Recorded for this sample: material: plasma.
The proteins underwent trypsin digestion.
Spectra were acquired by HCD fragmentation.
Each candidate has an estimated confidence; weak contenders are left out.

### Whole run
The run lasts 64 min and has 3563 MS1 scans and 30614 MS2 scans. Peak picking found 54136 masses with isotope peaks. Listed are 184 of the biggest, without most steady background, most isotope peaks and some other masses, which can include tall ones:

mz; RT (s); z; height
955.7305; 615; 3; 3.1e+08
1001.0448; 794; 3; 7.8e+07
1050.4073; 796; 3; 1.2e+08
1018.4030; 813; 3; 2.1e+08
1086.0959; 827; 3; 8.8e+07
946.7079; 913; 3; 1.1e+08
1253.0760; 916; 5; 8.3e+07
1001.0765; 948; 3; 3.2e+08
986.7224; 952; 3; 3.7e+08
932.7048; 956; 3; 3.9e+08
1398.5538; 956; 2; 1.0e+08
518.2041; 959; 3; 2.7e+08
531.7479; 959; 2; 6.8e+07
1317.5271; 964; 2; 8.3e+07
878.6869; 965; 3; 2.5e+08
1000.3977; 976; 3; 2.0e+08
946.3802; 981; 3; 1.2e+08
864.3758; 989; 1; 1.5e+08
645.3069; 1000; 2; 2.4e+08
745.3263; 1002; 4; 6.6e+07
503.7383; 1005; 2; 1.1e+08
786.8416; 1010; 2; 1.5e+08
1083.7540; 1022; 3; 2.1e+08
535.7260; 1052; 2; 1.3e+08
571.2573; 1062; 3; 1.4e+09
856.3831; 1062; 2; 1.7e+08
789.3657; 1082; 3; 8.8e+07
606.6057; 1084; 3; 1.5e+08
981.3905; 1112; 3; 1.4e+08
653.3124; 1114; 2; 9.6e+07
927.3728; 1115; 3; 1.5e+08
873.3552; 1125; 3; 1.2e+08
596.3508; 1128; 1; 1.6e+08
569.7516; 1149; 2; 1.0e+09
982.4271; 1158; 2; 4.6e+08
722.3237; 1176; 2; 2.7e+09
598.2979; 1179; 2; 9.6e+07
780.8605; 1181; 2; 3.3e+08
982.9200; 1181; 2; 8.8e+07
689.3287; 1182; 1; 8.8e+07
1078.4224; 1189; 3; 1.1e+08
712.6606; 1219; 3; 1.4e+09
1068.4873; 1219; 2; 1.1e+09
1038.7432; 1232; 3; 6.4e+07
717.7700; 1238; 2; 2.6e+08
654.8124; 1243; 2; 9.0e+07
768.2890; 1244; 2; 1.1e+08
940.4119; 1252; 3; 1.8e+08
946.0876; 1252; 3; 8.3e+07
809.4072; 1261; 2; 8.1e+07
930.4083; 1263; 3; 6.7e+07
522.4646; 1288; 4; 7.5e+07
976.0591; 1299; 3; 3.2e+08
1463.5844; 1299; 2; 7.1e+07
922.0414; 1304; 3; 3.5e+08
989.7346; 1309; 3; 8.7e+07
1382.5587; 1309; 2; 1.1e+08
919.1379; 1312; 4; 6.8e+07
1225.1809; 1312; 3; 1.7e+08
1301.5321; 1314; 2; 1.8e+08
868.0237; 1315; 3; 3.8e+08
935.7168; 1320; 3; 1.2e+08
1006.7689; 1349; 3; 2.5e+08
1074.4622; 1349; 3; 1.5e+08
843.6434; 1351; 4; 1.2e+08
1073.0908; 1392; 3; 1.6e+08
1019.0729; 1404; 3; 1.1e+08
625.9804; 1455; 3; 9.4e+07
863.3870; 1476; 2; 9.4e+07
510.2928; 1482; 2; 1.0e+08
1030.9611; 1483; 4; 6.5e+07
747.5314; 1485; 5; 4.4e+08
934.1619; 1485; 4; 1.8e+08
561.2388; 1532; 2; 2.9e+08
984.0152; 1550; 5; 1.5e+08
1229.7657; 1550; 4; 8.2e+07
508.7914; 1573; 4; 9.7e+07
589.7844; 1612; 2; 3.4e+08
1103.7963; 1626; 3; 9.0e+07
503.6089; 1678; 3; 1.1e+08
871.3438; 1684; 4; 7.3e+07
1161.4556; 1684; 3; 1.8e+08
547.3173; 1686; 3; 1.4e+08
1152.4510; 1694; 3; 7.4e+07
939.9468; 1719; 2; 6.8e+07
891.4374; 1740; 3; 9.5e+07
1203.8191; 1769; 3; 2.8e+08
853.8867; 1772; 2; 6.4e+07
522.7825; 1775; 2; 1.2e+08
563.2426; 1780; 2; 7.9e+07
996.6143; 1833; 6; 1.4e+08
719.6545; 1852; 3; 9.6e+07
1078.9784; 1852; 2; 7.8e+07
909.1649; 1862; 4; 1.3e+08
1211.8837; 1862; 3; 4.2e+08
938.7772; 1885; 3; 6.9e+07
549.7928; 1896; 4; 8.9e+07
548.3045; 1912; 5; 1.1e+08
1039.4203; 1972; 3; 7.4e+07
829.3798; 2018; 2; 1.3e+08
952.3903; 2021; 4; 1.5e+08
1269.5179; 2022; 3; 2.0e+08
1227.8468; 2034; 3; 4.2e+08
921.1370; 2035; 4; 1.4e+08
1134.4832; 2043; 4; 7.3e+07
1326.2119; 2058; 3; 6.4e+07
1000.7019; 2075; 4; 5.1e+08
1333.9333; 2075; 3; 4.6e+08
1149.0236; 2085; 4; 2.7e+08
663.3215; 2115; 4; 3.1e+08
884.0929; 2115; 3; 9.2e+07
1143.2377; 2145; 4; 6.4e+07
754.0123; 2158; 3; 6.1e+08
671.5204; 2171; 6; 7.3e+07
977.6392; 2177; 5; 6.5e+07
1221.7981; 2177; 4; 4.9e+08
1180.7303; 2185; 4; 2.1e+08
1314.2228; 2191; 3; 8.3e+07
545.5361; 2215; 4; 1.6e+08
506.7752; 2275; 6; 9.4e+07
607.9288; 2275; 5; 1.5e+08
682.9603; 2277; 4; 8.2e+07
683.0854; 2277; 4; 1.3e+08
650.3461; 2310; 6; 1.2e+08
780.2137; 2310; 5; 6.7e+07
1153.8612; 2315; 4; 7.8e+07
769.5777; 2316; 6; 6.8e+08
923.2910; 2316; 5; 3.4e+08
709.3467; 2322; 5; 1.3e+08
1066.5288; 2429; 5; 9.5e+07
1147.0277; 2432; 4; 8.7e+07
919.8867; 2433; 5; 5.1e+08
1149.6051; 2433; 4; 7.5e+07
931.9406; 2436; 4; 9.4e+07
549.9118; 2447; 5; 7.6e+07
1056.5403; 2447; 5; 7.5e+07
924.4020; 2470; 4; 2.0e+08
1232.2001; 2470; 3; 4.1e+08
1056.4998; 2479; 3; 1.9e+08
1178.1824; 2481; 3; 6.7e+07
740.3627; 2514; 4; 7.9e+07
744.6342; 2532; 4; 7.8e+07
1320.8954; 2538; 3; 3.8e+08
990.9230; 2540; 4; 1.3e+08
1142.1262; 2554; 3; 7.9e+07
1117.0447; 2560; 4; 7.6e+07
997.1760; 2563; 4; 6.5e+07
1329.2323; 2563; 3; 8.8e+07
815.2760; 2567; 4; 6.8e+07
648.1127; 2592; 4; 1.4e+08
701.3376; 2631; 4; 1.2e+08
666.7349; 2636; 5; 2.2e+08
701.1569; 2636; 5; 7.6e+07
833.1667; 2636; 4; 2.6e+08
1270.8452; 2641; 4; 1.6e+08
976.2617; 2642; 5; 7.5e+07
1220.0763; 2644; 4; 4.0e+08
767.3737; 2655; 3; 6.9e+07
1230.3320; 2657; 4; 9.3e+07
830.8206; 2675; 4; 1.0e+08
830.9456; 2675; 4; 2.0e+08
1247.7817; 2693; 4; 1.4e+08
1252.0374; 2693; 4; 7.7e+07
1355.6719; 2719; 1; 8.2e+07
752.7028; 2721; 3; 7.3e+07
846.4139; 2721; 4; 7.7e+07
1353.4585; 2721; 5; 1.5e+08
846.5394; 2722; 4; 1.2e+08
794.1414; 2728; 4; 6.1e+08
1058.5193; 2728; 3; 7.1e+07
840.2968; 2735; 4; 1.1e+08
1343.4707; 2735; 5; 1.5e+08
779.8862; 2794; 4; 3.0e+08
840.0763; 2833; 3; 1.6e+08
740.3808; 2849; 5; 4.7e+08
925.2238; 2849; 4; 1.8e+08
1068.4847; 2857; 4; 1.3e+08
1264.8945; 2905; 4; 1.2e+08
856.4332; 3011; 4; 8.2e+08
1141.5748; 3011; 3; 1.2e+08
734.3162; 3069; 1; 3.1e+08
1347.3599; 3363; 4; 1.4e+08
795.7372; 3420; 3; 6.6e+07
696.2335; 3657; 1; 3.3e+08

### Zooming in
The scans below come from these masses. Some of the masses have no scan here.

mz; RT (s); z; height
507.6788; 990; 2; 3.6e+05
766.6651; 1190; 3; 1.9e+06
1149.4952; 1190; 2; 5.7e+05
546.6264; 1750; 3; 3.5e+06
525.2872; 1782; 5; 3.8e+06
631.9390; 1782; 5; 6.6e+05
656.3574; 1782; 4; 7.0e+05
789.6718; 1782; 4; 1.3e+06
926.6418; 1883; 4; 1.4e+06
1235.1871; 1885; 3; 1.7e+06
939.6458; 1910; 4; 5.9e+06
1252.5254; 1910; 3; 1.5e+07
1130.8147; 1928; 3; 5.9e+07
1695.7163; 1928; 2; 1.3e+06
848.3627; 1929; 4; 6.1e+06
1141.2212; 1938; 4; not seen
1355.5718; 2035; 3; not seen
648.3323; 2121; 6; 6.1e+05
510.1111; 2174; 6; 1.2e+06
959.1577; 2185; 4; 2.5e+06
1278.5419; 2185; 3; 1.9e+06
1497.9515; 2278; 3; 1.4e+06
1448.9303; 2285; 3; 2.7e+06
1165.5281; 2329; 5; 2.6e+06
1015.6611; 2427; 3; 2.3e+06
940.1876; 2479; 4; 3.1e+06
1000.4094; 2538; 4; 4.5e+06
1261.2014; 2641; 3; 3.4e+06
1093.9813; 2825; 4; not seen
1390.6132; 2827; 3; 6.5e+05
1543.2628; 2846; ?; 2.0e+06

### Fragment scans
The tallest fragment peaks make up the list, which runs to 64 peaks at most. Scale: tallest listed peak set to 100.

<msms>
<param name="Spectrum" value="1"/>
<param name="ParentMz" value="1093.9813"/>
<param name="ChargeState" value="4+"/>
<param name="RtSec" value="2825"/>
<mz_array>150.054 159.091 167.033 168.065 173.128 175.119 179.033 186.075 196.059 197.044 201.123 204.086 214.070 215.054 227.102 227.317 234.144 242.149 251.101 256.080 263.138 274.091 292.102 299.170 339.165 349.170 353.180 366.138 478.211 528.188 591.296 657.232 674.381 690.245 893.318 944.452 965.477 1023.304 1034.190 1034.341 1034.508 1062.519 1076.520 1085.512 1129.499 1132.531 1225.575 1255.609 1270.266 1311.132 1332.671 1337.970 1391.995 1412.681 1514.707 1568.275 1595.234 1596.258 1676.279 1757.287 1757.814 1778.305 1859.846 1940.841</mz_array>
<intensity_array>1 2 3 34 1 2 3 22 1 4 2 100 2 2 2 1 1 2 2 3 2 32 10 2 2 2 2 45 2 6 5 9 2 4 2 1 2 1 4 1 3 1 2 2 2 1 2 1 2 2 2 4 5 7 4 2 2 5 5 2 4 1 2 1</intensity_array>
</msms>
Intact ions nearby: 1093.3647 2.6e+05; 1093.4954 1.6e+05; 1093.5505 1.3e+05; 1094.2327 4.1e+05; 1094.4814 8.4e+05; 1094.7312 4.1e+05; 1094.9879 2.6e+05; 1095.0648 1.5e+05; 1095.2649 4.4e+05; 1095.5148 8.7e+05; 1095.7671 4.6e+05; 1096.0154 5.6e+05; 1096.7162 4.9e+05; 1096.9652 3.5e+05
Peptide matches:
- VYLQGLIDC(cam)YLFGN(HexNAc4Hex4NeuAc1)SSTVLEDSK	90%
Fragment matches: {"168.065": "HexNAc-2H2O", "173.128": "int(TV-CO)", "186.075": "HexNAc-H2O", "201.123": "int(TV)", "204.086": "HexNAc", "234.144": "y2+", "242.149": "int(LQ)", "263.138": "b2+", "274.091": "NeuAc-H2O", "292.102": "NeuAc", "299.170": "int(LQG)", "349.170": "y3+", "366.138": "HexHexNAc", "478.211": "y4+", "528.188": "Hex2HexNAc", "591.296": "y5+", "657.232": "HexHexNAcNeuAc", "674.381": "b6+", "965.477": "y9+", "1062.519": "b9+", "1225.575": "b10+", "1311.132": "Y0++", "1412.681": "Y1++", "1595.234": "Y3++", "1676.279": "Y4++", "1757.287": "Y5++"}

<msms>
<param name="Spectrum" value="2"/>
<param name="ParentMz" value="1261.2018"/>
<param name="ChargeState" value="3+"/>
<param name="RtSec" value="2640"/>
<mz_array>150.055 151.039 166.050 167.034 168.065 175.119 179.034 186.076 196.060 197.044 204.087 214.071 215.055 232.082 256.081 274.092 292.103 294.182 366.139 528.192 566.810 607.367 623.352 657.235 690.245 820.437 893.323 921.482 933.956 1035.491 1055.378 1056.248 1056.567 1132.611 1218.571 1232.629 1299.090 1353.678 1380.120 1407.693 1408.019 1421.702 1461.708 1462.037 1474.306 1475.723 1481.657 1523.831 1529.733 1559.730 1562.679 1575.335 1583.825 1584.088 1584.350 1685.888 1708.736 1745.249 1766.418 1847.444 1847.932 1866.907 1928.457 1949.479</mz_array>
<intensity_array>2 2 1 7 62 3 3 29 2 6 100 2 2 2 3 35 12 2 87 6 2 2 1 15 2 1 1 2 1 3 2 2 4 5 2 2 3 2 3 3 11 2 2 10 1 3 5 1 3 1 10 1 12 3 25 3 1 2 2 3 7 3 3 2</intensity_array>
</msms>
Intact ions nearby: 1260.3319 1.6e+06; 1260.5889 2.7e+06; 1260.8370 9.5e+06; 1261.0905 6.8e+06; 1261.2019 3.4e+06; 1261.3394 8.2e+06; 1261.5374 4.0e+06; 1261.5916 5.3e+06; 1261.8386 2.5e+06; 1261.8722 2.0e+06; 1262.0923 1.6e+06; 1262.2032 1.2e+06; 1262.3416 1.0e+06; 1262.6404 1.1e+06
Peptide matches: no confident match

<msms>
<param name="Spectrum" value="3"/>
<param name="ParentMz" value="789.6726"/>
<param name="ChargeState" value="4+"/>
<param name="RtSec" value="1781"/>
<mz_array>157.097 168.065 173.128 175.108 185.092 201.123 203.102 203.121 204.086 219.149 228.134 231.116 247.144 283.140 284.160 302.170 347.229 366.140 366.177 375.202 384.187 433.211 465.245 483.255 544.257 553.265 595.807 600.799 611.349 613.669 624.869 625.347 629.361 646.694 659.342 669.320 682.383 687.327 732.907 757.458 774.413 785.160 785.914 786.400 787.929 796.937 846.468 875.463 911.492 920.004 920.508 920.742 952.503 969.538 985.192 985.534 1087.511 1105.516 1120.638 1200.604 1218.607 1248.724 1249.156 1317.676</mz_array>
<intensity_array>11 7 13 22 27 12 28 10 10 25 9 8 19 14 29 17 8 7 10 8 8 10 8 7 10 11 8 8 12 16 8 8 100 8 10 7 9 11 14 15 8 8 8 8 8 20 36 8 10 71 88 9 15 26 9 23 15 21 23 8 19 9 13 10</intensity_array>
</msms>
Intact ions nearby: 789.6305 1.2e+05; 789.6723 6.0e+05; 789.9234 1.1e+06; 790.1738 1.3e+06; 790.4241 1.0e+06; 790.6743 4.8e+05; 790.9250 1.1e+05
Peptide matches:
- TTVMVKNEDSLVFVQTDKSIYKPGQTVK	99%
Fragment matches: {"173.128": "int(TV-CO)", "175.108": "a2+", "185.092": "b2-H2O+", "201.123": "int(TV)", "203.102": "b2+", "203.121": "int(VM-CO)", "219.149": "int(VF-CO)", "228.134": "int(VQ)", "231.116": "int(VM)", "247.144": "int(VF)", "283.140": "int(PGQ)", "284.160": "b3-H2O+", "302.170": "b3+", "347.229": "y3+", "375.202": "int(FVQ)", "384.187": "int(PGQT)", "433.211": "b4+", "483.255": "int(PGQTV)", "544.257": "b10-H2O++", "553.265": "b10++", "600.799": "b11-H2O++", "611.349": "y6-H2O+", "613.669": "y16+++", "624.869": "y11++", "629.361": "y6+", "646.694": "y17+++", "659.342": "b12++", "682.383": "y12++", "732.907": "y13++", "757.458": "y7+", "774.413": "b7+", "785.160": "precursor-H2O++++", "787.929": "y14-H2O++", "796.937": "y14++", "846.468": "y15++", "875.463": "b23+++", "911.492": "y16-NH3++", "920.004": "y16++", "920.508": "y16++ isotope", "969.538": "y17++", "985.192": "y26+++", "985.534": "y26+++ isotope", "1087.511": "b10-H2O+", "1105.516": "b10+", "1120.638": "y10+", "1200.604": "b11-H2O+", "1218.607": "b11+", "1248.724": "y11+", "1317.676": "b12+"}

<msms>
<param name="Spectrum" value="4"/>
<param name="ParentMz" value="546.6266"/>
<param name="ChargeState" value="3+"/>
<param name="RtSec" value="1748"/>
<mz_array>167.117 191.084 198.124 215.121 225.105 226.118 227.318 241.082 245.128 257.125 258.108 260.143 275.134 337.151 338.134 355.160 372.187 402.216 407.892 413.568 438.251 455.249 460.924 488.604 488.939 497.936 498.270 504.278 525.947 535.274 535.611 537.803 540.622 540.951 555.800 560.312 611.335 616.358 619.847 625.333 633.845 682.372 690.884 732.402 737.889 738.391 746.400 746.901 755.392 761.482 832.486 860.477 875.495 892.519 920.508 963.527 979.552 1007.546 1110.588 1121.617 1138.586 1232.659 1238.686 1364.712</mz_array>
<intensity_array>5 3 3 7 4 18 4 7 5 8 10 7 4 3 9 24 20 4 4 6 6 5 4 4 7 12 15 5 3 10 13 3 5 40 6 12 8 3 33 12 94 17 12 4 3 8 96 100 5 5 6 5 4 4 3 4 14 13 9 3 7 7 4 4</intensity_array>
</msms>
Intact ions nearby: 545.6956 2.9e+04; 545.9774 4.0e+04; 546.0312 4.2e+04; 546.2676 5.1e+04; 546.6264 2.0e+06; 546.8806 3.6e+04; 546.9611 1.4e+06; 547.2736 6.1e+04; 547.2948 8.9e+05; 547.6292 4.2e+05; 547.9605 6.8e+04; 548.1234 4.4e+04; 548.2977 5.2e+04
Peptide matches:
- KMSMKIRPFFPQQ	99%
Fragment matches: {"198.124": "int(PQ-CO)", "226.118": "int(PQ)", "245.128": "int(PF)", "257.125": "y2-H2O+", "258.108": "y2-NH3+", "260.143": "b2+", "275.134": "y2+", "355.160": "y3-NH3+", "372.187": "y3+", "438.251": "b7++", "540.622": "precursor-H2O+++", "540.951": "precursor-NH3+++", "560.312": "b9++", "625.333": "b10-NH3++", "633.845": "b10++", "682.372": "b11++", "737.889": "b12-NH3++", "746.400": "b12++", "746.901": "b12++ isotope", "755.392": "y12++", "875.495": "b7+"}

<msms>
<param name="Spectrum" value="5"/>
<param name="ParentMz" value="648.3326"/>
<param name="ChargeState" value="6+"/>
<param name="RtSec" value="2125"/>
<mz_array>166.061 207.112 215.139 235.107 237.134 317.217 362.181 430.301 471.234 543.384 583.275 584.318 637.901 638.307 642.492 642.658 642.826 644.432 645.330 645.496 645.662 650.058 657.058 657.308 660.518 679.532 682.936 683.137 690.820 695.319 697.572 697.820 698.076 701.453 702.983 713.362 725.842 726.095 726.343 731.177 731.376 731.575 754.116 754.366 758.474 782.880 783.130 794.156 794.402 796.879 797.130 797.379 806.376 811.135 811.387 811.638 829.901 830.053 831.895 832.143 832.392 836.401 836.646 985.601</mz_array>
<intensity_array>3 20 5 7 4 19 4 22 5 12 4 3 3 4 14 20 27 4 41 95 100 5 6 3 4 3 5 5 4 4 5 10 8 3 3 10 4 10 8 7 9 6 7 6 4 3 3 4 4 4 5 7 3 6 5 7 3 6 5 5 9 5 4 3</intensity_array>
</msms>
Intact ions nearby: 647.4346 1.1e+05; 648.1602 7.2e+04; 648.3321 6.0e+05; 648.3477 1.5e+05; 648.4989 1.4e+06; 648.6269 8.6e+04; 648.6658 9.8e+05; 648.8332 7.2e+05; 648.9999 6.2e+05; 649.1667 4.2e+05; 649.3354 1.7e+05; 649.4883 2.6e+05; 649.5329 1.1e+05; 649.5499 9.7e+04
Peptide matches:
- SFVHLEPMSHELPC(cam)GHTQTVQAHYILNGGTLLGLK	90%
Fragment matches: {"207.112": "a2+", "235.107": "b2+", "317.217": "y3+", "430.301": "y4+", "471.234": "b4+", "543.384": "y5+", "583.275": "b10++", "584.318": "b5+", "644.432": "y6+", "645.330": "precursor-H2O^6", "645.496": "precursor-NH3^6", "645.662": "precursor-NH3^6 isotope", "695.319": "int(PMSHEL)", "701.453": "y7+", "713.362": "b6+", "758.474": "y8+", "985.601": "y10+"}

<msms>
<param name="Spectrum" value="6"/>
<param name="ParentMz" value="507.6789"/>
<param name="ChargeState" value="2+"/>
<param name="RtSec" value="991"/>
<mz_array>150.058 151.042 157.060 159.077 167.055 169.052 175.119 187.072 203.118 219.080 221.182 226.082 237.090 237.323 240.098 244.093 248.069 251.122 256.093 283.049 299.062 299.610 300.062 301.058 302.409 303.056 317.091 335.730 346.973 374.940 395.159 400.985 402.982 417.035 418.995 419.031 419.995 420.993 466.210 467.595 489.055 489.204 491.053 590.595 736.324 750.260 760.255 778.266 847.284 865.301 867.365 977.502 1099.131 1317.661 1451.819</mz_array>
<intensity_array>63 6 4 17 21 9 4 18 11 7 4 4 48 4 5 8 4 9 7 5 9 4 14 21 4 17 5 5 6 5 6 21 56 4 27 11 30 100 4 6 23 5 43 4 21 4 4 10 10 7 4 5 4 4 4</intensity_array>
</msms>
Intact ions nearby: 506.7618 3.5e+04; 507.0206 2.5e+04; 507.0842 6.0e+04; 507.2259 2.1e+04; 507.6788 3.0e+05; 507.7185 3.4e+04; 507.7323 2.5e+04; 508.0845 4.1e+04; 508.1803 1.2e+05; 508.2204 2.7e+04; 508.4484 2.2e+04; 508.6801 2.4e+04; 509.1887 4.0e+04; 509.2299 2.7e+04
Peptide matches:
- ADGESC(cam)SASM	99%
Fragment matches: {"150.058": "y1+", "159.077": "a2+", "187.072": "b2+", "219.080": "y2-H2O+", "226.082": "b3-H2O+", "237.090": "y2+", "244.093": "b3+", "395.159": "y4+", "760.255": "b8-H2O+", "778.266": "b8+", "847.284": "b9-H2O+", "865.301": "b9+"}

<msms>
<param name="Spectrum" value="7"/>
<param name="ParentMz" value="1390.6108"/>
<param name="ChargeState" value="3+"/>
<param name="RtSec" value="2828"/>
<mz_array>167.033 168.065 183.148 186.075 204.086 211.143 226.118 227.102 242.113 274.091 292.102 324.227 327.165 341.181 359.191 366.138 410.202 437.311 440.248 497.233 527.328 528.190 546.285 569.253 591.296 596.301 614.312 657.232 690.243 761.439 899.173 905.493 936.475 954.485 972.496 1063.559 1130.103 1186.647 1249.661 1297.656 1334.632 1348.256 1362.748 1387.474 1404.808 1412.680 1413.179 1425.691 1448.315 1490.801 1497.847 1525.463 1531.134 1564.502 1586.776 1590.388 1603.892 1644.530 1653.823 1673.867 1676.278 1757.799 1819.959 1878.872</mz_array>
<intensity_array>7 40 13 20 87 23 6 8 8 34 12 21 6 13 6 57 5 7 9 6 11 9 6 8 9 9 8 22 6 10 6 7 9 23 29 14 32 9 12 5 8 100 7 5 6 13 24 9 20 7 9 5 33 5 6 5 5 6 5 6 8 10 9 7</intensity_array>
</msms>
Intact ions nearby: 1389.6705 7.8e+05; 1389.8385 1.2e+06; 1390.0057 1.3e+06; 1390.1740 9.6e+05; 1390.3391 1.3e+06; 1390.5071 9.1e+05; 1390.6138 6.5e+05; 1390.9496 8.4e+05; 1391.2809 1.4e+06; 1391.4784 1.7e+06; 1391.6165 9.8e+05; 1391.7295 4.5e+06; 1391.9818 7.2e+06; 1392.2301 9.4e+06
Peptide matches: no confident match

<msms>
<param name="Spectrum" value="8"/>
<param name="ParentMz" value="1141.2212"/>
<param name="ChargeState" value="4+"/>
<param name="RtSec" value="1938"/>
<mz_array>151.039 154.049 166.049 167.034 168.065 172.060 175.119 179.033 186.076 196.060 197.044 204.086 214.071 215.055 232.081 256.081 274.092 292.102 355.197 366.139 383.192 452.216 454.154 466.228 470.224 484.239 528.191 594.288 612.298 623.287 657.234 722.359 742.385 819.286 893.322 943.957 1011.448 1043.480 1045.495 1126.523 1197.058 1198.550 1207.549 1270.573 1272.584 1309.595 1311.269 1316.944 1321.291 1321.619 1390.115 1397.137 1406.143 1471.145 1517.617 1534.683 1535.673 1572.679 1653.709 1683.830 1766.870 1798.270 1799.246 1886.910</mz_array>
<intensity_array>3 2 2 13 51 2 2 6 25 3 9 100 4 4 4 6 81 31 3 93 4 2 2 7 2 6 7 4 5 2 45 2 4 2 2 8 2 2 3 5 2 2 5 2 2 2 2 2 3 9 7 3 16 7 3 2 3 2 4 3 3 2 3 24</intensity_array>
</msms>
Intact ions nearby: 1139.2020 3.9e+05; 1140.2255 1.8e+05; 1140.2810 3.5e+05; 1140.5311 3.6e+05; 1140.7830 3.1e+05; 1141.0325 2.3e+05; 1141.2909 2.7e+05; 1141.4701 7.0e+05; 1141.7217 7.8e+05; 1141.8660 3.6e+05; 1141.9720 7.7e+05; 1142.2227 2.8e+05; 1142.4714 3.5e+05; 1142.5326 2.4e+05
Peptide matches:
- LANLTQGEDQYYLR, glycosylated (about 2878 Da of glycan, composition uncertain)	90%
Fragment matches: {"168.065": "HexNAc-2H2O", "175.119": "y1+", "186.076": "HexNAc-H2O", "204.086": "HexNAc", "274.092": "NeuAc-H2O", "292.102": "NeuAc", "366.139": "HexHexNAc", "528.191": "Hex2HexNAc", "657.234": "HexHexNAcNeuAc", "742.385": "y5+", "943.957": "Y1++", "1043.480": "y8+", "1045.495": "Y2++", "1126.523": "Y3++", "1207.549": "Y4++", "1272.584": "y10+", "1683.830": "Y0+", "1886.910": "Y1+"}

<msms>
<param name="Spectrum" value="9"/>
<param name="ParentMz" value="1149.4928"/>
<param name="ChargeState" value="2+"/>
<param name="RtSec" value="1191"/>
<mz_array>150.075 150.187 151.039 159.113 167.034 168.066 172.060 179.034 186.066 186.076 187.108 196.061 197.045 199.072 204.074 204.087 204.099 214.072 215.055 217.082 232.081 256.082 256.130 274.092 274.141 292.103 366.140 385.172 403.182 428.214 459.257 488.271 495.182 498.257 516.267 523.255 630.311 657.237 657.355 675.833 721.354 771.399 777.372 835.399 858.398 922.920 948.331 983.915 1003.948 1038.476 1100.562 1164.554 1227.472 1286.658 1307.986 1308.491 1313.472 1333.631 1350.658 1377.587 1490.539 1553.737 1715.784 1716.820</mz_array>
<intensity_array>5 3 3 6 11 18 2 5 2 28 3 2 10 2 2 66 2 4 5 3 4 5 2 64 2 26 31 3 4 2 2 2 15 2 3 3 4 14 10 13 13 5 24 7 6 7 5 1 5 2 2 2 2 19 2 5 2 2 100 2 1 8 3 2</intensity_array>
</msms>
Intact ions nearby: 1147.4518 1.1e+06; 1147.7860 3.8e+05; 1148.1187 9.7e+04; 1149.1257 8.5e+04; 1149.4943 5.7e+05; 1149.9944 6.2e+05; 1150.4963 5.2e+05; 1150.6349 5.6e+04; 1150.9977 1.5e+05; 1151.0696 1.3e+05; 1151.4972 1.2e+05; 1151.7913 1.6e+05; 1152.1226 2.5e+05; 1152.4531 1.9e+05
Peptide matches:
- SVSEINPTTQM(ox)K plus O-linked sugar of composition HexNAc1Hex1NeuAc2 (+947.323 Da), site not determined	90%
Fragment matches: {"159.113": "a2+", "168.066": "HexNAc-2H2O", "186.076": "HexNAc-H2O", "187.108": "b2+", "199.072": "int(SE-H2O)", "204.087": "HexNAc", "217.082": "int(SE)", "256.130": "b3-H2O+", "274.092": "NeuAc-H2O", "274.141": "b3+", "292.103": "NeuAc", "366.140": "HexHexNAc", "385.172": "b4-H2O+", "403.182": "b4+", "428.214": "int(PTTQ)", "459.257": "y4-CH4SO+", "488.271": "a5+", "498.257": "b5-H2O+", "516.267": "b5+", "523.255": "y4+", "630.311": "b6+", "657.237": "HexHexNAcNeuAc", "657.355": "y6-CH4SO+", "675.833": "Y0++", "721.354": "y6+", "771.399": "y7-CH4SO+", "777.372": "Y1++", "835.399": "y7+", "1100.562": "y10-CH4SO+", "1164.554": "y10+", "1350.658": "Y0+", "1553.737": "Y1+"}

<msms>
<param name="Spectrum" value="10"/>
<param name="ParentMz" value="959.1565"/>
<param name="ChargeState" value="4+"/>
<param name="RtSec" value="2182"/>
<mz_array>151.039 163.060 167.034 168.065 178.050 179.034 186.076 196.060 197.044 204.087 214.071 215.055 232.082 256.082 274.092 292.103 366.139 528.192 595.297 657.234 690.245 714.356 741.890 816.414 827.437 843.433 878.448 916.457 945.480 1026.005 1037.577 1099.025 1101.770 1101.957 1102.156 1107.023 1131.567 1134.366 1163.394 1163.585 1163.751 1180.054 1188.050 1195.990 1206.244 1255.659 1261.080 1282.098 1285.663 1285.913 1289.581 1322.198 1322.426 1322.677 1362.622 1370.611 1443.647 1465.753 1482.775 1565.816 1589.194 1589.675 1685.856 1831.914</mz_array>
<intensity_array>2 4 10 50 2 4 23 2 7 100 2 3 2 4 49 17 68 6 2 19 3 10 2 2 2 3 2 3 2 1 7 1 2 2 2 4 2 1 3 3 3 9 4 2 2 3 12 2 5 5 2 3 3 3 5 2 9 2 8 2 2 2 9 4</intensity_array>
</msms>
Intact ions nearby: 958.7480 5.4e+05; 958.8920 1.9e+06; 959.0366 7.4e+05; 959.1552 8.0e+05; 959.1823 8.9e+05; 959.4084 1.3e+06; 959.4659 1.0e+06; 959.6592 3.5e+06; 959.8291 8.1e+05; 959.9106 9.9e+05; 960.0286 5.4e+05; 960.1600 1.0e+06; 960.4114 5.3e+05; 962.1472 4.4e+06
Peptide matches:
- N(HexNAc4Hex5Fuc1NeuAc2)LSMPLLPADFHK	90%
Fragment matches: {"168.065": "HexNAc-2H2O", "186.076": "HexNAc-H2O", "204.087": "HexNAc", "274.092": "NeuAc-H2O", "292.103": "NeuAc", "366.139": "HexHexNAc", "528.192": "Hex2HexNAc", "657.234": "HexHexNAcNeuAc", "714.356": "y6+", "741.890": "Y0++", "827.437": "y7+", "843.433": "Y1++", "916.457": "Y1+Fuc++", "1026.005": "Y3++", "1037.577": "y9+", "1107.023": "Y4++", "1188.050": "Y5++", "1255.659": "y11+", "1482.775": "Y0+", "1685.856": "Y1+", "1831.914": "Y1+Fuc+"}

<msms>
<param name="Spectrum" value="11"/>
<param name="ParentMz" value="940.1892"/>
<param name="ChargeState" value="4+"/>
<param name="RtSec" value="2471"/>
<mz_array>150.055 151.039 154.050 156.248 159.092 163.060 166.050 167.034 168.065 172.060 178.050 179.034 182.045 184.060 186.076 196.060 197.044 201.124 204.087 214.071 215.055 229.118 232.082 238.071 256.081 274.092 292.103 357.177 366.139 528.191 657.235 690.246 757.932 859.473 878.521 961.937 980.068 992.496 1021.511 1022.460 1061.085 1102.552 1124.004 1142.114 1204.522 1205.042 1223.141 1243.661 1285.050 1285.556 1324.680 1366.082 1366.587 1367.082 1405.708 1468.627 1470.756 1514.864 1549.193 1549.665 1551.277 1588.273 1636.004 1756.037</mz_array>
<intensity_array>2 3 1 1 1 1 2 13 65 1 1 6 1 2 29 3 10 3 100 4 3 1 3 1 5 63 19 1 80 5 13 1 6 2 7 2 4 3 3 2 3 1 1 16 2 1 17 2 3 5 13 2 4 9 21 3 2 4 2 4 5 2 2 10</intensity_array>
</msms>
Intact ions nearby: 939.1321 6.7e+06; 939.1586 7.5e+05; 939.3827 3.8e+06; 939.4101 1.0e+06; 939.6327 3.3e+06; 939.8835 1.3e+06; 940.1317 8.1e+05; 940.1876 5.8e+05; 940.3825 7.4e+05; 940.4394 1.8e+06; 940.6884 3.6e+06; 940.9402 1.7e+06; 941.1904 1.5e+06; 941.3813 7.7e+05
Peptide matches: none found

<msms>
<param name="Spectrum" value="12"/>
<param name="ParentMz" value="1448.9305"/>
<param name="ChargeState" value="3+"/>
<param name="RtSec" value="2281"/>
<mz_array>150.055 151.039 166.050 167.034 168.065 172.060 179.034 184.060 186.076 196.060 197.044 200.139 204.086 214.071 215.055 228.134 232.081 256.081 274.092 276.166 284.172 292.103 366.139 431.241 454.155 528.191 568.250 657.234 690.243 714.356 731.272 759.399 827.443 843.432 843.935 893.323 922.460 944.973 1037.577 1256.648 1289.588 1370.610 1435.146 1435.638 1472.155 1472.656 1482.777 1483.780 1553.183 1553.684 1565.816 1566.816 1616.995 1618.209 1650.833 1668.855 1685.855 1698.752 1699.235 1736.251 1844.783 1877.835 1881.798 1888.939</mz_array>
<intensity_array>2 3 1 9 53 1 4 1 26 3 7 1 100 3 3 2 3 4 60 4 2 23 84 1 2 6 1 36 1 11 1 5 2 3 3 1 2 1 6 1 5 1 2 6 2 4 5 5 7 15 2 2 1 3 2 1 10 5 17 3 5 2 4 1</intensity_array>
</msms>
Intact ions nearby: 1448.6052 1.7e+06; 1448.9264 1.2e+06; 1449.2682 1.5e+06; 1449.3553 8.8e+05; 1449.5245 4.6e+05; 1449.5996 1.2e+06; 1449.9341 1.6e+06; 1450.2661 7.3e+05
Peptide matches:
- N(HexNAc5Hex6NeuAc3)LSMPLLPADFHK with an M+1 precursor	90%
Fragment matches: {"168.065": "HexNAc-2H2O", "186.076": "HexNAc-H2O", "200.139": "a2+", "204.086": "HexNAc", "228.134": "b2+", "274.092": "NeuAc-H2O", "284.172": "y2+", "292.103": "NeuAc", "366.139": "HexHexNAc", "431.241": "y3+", "528.191": "Hex2HexNAc", "568.250": "int(PADFH)", "657.234": "HexHexNAcNeuAc", "714.356": "y6+", "827.443": "y7+", "843.432": "Y1++", "843.935": "Y1++ isotope", "944.973": "Y2++", "1037.577": "y9+", "1482.777": "Y0+", "1483.780": "Y0+ isotope", "1685.855": "Y1+", "1888.939": "Y2+"}

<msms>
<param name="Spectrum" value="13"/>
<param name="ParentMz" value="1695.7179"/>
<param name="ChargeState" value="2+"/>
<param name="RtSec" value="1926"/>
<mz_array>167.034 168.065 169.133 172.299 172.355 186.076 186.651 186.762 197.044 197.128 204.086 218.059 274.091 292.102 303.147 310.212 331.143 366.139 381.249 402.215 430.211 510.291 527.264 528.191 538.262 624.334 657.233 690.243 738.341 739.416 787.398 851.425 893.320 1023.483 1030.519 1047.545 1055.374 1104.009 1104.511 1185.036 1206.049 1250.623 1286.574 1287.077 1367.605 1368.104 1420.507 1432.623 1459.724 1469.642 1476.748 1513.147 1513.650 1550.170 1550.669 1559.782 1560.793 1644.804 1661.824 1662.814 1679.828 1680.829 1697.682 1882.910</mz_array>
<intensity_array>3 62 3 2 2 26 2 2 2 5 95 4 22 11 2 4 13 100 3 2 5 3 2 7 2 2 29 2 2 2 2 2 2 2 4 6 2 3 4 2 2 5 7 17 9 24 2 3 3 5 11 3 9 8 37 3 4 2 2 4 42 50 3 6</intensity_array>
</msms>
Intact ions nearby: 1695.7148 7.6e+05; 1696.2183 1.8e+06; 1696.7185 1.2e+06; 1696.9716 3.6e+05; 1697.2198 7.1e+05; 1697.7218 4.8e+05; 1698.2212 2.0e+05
Peptide matches:
- C(cam)GLVPVLAENYN(HexNAc4Hex5NeuAc1)K	90%
Fragment matches: {"168.065": "HexNAc-2H2O", "169.133": "int(VP-CO)", "186.076": "HexNAc-H2O", "197.128": "int(VP)", "204.086": "HexNAc", "218.059": "b2+", "274.091": "NeuAc-H2O", "292.102": "NeuAc", "303.147": "a3+", "310.212": "int(LVP)", "331.143": "b3+", "366.139": "HexHexNAc", "381.249": "int(PVLA)", "402.215": "a4+", "430.211": "b4+", "510.291": "int(PVLAE)", "527.264": "b5+", "528.191": "Hex2HexNAc", "538.262": "y4+", "624.334": "int(PVLAEN)", "657.233": "HexHexNAcNeuAc", "738.341": "y6+", "739.416": "b7+", "851.425": "y7+", "1030.519": "y9-NH3+", "1047.545": "y9+", "1104.009": "Y4++", "1104.511": "Y4++ isotope", "1185.036": "Y5++", "1476.748": "Y0+", "1679.828": "Y1+", "1680.829": "Y1+ isotope", "1882.910": "Y2+"}

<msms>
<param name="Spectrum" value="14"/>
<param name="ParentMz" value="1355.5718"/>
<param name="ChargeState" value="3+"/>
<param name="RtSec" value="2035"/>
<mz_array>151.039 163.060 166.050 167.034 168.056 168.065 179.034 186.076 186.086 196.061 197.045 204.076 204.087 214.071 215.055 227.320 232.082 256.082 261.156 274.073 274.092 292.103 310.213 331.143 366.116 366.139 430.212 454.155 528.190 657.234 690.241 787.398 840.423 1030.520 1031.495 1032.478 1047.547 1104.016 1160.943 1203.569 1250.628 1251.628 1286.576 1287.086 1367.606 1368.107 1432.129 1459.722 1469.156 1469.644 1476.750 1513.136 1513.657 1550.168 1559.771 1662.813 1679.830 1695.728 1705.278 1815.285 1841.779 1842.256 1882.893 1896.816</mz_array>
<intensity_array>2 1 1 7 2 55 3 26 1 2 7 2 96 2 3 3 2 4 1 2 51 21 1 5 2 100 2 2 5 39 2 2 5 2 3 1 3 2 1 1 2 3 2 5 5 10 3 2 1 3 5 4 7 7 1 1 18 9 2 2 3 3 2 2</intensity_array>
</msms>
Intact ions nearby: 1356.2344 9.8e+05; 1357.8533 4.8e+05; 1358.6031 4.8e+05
Peptide matches:
- C(cam)GLVPVLAENYNK plus an N-glycan near 2588 Da; its composition is open	90%
Fragment matches: {"168.065": "HexNAc-2H2O", "186.076": "HexNAc-H2O", "204.087": "HexNAc", "261.156": "y2+", "310.213": "int(LVP)", "331.143": "b3+", "366.139": "HexHexNAc", "430.212": "b4+", "528.190": "Hex2HexNAc", "840.423": "Y1++", "1030.520": "y9-NH3+", "1047.547": "y9+", "1104.016": "Y4++", "1476.750": "Y0+", "1679.830": "Y1+", "1882.893": "Y2+"}

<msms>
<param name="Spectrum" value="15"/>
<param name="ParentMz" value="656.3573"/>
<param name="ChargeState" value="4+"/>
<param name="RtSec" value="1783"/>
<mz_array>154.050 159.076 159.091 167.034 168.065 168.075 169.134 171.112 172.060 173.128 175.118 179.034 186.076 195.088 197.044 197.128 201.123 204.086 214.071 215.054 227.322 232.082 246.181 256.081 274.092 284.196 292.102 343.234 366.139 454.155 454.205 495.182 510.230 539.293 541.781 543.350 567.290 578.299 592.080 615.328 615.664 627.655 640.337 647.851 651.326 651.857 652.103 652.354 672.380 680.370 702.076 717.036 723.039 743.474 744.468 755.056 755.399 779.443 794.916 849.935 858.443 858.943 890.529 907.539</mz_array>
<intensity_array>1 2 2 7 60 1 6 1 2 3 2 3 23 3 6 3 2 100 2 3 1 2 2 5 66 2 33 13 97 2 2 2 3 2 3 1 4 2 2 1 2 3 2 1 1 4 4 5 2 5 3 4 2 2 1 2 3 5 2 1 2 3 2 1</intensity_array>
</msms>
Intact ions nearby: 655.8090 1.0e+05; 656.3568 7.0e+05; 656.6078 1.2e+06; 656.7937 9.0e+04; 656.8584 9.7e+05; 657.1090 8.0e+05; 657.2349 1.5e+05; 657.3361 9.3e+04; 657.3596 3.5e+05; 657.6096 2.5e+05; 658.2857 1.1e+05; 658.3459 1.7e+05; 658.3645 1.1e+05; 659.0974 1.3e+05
Peptide matches:
- TGTHGLLVKQEDMKGHFSISIPVK	90%
Fragment matches: {"159.076": "b2+", "246.181": "y2+", "343.234": "y3+", "454.205": "b5+", "539.293": "a6+", "543.350": "y5+", "567.290": "b6+", "578.299": "b16+++", "615.328": "y16+++", "615.664": "y16+++ isotope", "640.337": "b12++", "651.857": "precursor-H2O++++", "652.103": "precursor-NH3++++", "652.354": "precursor-NH3++++ isotope", "672.380": "y12++", "680.370": "b7+", "723.039": "b20+++", "743.474": "y7+", "779.443": "b8+", "849.935": "y15-NH3++", "858.443": "y15++", "858.943": "y15++ isotope", "890.529": "y8+", "907.539": "b9+"}

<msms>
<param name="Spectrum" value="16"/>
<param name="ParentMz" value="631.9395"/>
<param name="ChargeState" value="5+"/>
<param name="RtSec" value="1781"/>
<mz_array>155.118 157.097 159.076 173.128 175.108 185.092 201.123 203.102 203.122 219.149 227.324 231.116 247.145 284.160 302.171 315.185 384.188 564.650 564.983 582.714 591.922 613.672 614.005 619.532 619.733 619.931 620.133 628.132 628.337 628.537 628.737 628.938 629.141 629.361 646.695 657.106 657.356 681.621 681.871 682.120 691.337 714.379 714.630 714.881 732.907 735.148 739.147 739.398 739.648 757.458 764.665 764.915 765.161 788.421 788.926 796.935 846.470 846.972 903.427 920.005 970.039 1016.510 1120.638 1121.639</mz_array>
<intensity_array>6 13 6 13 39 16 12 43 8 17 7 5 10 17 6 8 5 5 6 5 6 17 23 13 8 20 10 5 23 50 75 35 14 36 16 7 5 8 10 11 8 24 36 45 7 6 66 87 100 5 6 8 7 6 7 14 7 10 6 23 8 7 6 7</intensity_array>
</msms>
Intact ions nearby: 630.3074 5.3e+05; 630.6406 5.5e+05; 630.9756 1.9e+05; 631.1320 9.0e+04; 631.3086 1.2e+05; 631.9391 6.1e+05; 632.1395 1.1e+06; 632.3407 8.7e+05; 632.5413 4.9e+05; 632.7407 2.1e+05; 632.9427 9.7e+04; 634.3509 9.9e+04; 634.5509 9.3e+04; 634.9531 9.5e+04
The same neutral mass as scan 3, in a different charge state and at about the same time. Recurring here: scan 3's y7+, y10+, y13++, y14++, y15++, y16++, y16+++ and y17+++.
Peptide matches:
- TTVMVKNEDSLVFVQTDKSIYKPGQTVK	90%
Fragment matches: {"175.108": "a2+", "185.092": "b2-H2O+", "203.102": "b2+", "284.160": "b3-H2O+", "302.171": "b3+", "315.185": "y6++", "384.188": "int(PGQT)", "564.650": "y15+++", "564.983": "y15+++ isotope", "613.672": "y16+++", "614.005": "y16+++ isotope", "628.337": "precursor-H2O^5", "628.537": "precursor-NH3^5", "628.737": "precursor-NH3^5 isotope", "628.938": "precursor-NH3^5 2nd isotope", "629.141": "precursor-NH3^5 3rd isotope", "629.361": "y6+", "646.695": "y17+++", "732.907": "y13++", "757.458": "y7+", "788.421": "y14-NH3++", "788.926": "y14-NH3++ isotope", "796.935": "y14++", "846.470": "y15++", "846.972": "y15++ isotope", "920.005": "y16++", "1120.638": "y10+", "1121.639": "y10+ isotope"}

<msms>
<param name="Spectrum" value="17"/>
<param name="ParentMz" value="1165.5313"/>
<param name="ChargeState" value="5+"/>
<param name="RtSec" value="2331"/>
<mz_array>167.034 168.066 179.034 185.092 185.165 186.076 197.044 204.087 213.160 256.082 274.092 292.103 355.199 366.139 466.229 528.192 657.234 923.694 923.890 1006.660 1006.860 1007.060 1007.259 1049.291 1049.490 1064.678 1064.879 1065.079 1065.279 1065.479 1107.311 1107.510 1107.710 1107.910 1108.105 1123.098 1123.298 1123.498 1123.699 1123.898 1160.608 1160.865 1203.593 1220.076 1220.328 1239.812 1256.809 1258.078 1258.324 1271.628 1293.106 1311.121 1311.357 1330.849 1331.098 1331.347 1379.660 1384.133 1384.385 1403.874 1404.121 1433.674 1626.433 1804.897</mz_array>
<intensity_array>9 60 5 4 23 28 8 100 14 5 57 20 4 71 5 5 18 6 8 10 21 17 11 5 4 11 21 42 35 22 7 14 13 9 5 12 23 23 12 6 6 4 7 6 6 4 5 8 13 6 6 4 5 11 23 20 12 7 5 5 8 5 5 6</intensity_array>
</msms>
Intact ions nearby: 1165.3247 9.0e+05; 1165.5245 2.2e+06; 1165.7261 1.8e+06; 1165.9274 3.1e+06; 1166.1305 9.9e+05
Peptide matches: no confident match

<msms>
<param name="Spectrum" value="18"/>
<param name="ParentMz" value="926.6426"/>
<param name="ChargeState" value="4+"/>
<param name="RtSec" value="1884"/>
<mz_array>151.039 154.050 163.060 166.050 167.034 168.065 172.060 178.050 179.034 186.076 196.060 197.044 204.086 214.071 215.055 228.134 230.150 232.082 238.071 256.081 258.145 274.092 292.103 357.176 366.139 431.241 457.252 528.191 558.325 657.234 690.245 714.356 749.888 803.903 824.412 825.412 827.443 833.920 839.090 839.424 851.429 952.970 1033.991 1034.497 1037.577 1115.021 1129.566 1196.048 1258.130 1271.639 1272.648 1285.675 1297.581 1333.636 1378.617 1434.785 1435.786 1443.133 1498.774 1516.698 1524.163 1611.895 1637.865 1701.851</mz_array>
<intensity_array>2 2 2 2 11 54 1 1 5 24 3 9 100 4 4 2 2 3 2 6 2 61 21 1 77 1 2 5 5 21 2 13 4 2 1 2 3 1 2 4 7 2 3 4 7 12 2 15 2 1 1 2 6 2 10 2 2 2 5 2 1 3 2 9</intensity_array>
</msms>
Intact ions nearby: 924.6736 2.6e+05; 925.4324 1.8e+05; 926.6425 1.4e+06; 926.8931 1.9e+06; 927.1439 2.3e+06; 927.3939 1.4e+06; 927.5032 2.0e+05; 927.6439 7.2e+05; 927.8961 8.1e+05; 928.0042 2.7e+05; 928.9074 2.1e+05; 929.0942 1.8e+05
Peptide matches:
- N(HexNAc4Hex5NeuAc2)LSM(ox)PLLPADFHK	90%
Fragment matches: {"168.065": "HexNAc-2H2O", "186.076": "HexNAc-H2O", "204.086": "HexNAc", "228.134": "b2+", "274.092": "NeuAc-H2O", "292.103": "NeuAc", "366.139": "HexHexNAc", "431.241": "y3+", "528.191": "Hex2HexNAc", "657.234": "HexHexNAcNeuAc", "714.356": "y6+", "749.888": "Y0++", "827.443": "y7+", "851.429": "Y1++", "952.970": "Y2++", "1033.991": "Y3++", "1034.497": "Y3++ isotope", "1037.577": "y9+", "1115.021": "Y4++", "1196.048": "Y5++", "1271.639": "y11+", "1272.648": "y11+ isotope", "1498.774": "Y0+", "1701.851": "Y1+"}

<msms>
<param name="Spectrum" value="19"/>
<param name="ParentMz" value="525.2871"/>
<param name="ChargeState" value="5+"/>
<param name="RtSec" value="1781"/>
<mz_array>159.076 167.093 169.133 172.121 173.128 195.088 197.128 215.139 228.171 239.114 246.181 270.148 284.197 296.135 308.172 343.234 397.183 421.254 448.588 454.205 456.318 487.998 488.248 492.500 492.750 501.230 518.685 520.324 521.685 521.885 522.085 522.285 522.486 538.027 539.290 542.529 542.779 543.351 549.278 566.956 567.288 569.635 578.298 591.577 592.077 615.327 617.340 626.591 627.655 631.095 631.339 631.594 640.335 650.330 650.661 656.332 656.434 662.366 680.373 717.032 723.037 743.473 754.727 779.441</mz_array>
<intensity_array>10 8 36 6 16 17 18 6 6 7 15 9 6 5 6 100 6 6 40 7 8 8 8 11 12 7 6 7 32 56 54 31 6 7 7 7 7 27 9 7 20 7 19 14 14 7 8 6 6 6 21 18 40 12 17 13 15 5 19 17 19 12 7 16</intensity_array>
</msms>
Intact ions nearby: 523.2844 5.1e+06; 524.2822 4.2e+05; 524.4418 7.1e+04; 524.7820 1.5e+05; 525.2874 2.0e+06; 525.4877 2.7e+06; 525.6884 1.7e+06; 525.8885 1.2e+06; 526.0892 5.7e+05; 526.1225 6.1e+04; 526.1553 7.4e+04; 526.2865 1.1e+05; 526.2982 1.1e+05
Same neutral mass as scan 15, at another charge and at about the same time. The peaks in common include that scan's b12++, b16+++, b20+++, y2+, y3+, y5+, y7+ and y16+++.
Peptide matches:
- TGTHGLLVKQEDMKGHFSISIPVK	99%
Fragment matches: {"159.076": "b2+", "167.093": "int(HG-CO)", "169.133": "int(PV-CO)", "172.121": "y3++", "195.088": "int(HG)", "197.128": "int(PV)", "228.171": "y2-H2O+", "239.114": "int(TH)", "246.181": "y2+", "284.197": "int(GLL)", "296.135": "int(GTH)", "308.172": "int(HGL)", "343.234": "y3+", "397.183": "b4+", "421.254": "int(HGLL)", "448.588": "y12+++", "454.205": "b5+", "456.318": "y4+", "501.230": "int(KQED)", "521.685": "precursor-H2O^5", "521.885": "precursor-NH3^5", "522.085": "precursor-NH3^5 isotope", "522.285": "precursor-NH3^5 2nd isotope", "522.486": "precursor-NH3^5 3rd isotope", "539.290": "a6+", "543.351": "y5+", "549.278": "b6-H2O+", "567.288": "b6+", "578.298": "b16+++", "615.327": "y16+++", "640.335": "b12++", "656.332": "b18+++", "656.434": "y6+", "662.366": "b7-H2O+", "680.373": "b7+", "723.037": "b20+++", "743.473": "y7+", "779.441": "b8+"}

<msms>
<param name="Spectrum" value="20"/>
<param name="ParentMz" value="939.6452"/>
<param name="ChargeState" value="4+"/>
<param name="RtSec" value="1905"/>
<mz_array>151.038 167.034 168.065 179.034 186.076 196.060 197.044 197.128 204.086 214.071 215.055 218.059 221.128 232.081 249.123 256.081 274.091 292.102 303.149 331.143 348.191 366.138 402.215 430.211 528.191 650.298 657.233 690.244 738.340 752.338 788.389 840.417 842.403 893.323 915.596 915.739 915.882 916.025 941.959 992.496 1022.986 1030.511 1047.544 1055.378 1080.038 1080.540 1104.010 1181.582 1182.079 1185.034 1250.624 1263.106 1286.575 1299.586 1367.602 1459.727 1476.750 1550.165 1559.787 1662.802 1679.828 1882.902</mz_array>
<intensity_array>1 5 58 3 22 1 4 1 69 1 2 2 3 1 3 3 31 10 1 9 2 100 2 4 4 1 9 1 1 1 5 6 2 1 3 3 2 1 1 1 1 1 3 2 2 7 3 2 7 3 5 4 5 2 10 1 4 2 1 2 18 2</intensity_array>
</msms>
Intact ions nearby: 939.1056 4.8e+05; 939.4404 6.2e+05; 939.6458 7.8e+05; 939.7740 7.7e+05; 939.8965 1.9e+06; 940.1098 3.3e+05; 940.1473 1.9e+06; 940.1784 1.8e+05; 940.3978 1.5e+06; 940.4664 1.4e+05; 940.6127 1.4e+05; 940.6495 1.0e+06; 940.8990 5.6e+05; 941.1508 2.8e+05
Peptide matches:
- C(cam)GLVPVLAENYN(HexNAc5Hex6NeuAc1)K	90%
Fragment matches: {"168.065": "HexNAc-2H2O", "186.076": "HexNAc-H2O", "197.128": "int(VP)", "204.086": "HexNAc", "218.059": "b2+", "274.091": "NeuAc-H2O", "292.102": "NeuAc", "303.149": "a3+", "331.143": "b3+", "366.138": "HexHexNAc", "402.215": "a4+", "430.211": "b4+", "528.191": "Hex2HexNAc", "657.233": "HexHexNAcNeuAc", "738.340": "y6+", "840.417": "Y1++", "941.959": "Y2++", "1022.986": "Y3++", "1030.511": "y9-NH3+", "1047.544": "y9+", "1104.010": "Y4++", "1185.034": "Y5++", "1476.750": "Y0+", "1679.828": "Y1+", "1882.902": "Y2+"}

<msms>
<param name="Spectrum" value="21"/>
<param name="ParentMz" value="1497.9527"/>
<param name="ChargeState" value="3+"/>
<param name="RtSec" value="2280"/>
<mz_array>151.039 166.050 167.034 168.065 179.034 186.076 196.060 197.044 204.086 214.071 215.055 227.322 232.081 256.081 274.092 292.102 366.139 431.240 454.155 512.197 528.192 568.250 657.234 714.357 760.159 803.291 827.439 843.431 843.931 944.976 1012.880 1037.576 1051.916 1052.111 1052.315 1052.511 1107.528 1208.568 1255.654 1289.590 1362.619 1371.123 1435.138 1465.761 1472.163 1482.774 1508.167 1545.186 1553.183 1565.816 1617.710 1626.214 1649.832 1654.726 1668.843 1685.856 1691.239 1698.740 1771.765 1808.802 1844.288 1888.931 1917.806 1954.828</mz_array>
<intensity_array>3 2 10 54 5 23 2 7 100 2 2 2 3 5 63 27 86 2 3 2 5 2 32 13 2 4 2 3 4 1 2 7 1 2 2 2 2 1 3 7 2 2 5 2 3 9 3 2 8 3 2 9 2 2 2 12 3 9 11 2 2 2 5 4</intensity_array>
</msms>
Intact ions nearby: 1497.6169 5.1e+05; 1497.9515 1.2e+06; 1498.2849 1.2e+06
Peptide matches:
- N(HexNAc5Hex6Fuc1NeuAc3)LSMPLLPADFHK with an M+2 precursor	90%
Fragment matches: {"168.065": "HexNAc-2H2O", "186.076": "HexNAc-H2O", "204.086": "HexNAc", "274.092": "NeuAc-H2O", "292.102": "NeuAc", "366.139": "HexHexNAc", "431.240": "y3+", "512.197": "HexHexNAcFuc", "528.192": "Hex2HexNAc", "568.250": "int(PADFH)", "657.234": "HexHexNAcNeuAc", "714.357": "y6+", "827.439": "y7+", "843.431": "Y1++", "843.931": "Y1++ isotope", "944.976": "Y2++", "1037.576": "y9+", "1255.654": "y11+", "1482.774": "Y0+", "1685.856": "Y1+", "1888.931": "Y2+"}

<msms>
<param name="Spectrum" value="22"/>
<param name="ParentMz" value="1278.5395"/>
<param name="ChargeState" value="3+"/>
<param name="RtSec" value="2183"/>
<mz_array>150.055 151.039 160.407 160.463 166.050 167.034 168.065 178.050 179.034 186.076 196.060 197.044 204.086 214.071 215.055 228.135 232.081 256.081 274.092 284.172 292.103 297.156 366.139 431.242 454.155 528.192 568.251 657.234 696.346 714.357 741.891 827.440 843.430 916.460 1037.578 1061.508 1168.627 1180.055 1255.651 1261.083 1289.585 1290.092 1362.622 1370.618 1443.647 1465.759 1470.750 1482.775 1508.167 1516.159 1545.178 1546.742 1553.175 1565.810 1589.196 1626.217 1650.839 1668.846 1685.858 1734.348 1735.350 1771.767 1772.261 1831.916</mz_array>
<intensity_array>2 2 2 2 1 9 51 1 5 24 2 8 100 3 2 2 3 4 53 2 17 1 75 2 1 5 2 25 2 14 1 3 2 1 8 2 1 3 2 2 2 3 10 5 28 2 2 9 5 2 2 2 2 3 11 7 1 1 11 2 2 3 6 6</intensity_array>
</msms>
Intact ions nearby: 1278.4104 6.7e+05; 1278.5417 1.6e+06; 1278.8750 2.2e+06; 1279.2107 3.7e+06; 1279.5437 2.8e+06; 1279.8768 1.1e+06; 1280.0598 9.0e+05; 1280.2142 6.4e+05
Peptide matches:
- N(HexNAc4Hex5Fuc1NeuAc2)LSMPLLPADFHK	90%
Fragment matches: {"168.065": "HexNAc-2H2O", "186.076": "HexNAc-H2O", "204.086": "HexNAc", "228.135": "b2+", "274.092": "NeuAc-H2O", "284.172": "y2+", "292.103": "NeuAc", "297.156": "b3-H2O+", "366.139": "HexHexNAc", "431.242": "y3+", "528.192": "Hex2HexNAc", "568.251": "int(PADFH)", "657.234": "HexHexNAcNeuAc", "696.346": "y6-H2O+", "714.357": "y6+", "741.891": "Y0++", "827.440": "y7+", "843.430": "Y1++", "916.460": "Y1+Fuc++", "1037.578": "y9+", "1168.627": "y10+", "1255.651": "y11+", "1482.775": "Y0+", "1685.858": "Y1+", "1831.916": "Y1+Fuc+"}

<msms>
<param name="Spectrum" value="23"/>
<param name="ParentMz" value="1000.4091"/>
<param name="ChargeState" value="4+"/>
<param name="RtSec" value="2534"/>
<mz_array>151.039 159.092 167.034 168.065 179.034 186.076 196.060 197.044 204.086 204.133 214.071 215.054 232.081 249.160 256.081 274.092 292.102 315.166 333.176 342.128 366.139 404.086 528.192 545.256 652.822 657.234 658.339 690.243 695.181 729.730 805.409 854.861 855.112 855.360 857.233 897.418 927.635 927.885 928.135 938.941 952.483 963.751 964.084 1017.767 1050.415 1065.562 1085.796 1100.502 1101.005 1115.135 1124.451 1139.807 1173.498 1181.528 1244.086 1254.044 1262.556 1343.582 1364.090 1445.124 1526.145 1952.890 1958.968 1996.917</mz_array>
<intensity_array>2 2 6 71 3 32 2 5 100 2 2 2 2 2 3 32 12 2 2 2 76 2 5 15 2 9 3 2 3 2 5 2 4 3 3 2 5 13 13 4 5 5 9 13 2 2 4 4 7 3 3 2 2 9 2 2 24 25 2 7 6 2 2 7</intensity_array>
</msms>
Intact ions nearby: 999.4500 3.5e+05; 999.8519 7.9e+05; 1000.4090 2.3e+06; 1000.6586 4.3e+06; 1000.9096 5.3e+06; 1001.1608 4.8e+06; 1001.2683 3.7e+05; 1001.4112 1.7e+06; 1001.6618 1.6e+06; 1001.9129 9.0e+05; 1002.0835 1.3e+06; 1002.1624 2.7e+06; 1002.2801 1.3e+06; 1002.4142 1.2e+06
Peptide matches: no peptide assigned

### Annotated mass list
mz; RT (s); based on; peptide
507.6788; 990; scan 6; ADGESC(cam)SASM
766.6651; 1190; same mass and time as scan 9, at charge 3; SVSEINPTTQM(ox)K with O-linked sugar of composition HexNAc1Hex1NeuAc2 (+947.323 Da); the site is not settled
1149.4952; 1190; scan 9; SVSEINPTTQM(ox)K with O-linked sugar of composition HexNAc1Hex1NeuAc2 (+947.323 Da); the site is not settled
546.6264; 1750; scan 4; KMSMKIRPFFPQQ
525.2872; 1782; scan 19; TGTHGLLVKQEDMKGHFSISIPVK
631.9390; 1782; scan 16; TTVMVKNEDSLVFVQTDKSIYKPGQTVK
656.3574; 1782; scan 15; TGTHGLLVKQEDMKGHFSISIPVK
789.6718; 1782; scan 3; TTVMVKNEDSLVFVQTDKSIYKPGQTVK
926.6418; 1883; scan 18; N(HexNAc4Hex5NeuAc2)LSM(ox)PLLPADFHK
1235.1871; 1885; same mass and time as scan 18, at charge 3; N(HexNAc4Hex5NeuAc2)LSM(ox)PLLPADFHK
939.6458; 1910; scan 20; C(cam)GLVPVLAENYN(HexNAc5Hex6NeuAc1)K
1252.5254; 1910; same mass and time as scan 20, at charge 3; C(cam)GLVPVLAENYN(HexNAc5Hex6NeuAc1)K
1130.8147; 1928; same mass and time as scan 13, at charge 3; C(cam)GLVPVLAENYN(HexNAc4Hex5NeuAc1)K
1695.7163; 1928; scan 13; C(cam)GLVPVLAENYN(HexNAc4Hex5NeuAc1)K
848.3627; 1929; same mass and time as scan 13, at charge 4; C(cam)GLVPVLAENYN(HexNAc4Hex5NeuAc1)K
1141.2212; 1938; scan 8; LANLTQGEDQYYLR, glycosylated (about 2878 Da of glycan, composition uncertain)
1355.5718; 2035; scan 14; C(cam)GLVPVLAENYNK carrying about 2588 Da of N-glycan of unsettled composition
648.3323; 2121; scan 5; SFVHLEPMSHELPC(cam)GHTQTVQAHYILNGGTLLGLK
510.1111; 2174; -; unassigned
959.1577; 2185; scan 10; N(HexNAc4Hex5Fuc1NeuAc2)LSMPLLPADFHK
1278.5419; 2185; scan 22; N(HexNAc4Hex5Fuc1NeuAc2)LSMPLLPADFHK
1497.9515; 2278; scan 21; N(HexNAc5Hex6Fuc1NeuAc3)LSMPLLPADFHK with an M+2 precursor
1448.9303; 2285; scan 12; N(HexNAc5Hex6NeuAc3)LSMPLLPADFHK with an M+1 precursor
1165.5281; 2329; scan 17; unassigned
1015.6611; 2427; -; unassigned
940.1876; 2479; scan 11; unassigned
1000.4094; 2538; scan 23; unassigned
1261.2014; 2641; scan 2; unassigned
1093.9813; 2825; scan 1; VYLQGLIDC(cam)YLFGN(HexNAc4Hex4NeuAc1)SSTVLEDSK
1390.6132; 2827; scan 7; unassigned
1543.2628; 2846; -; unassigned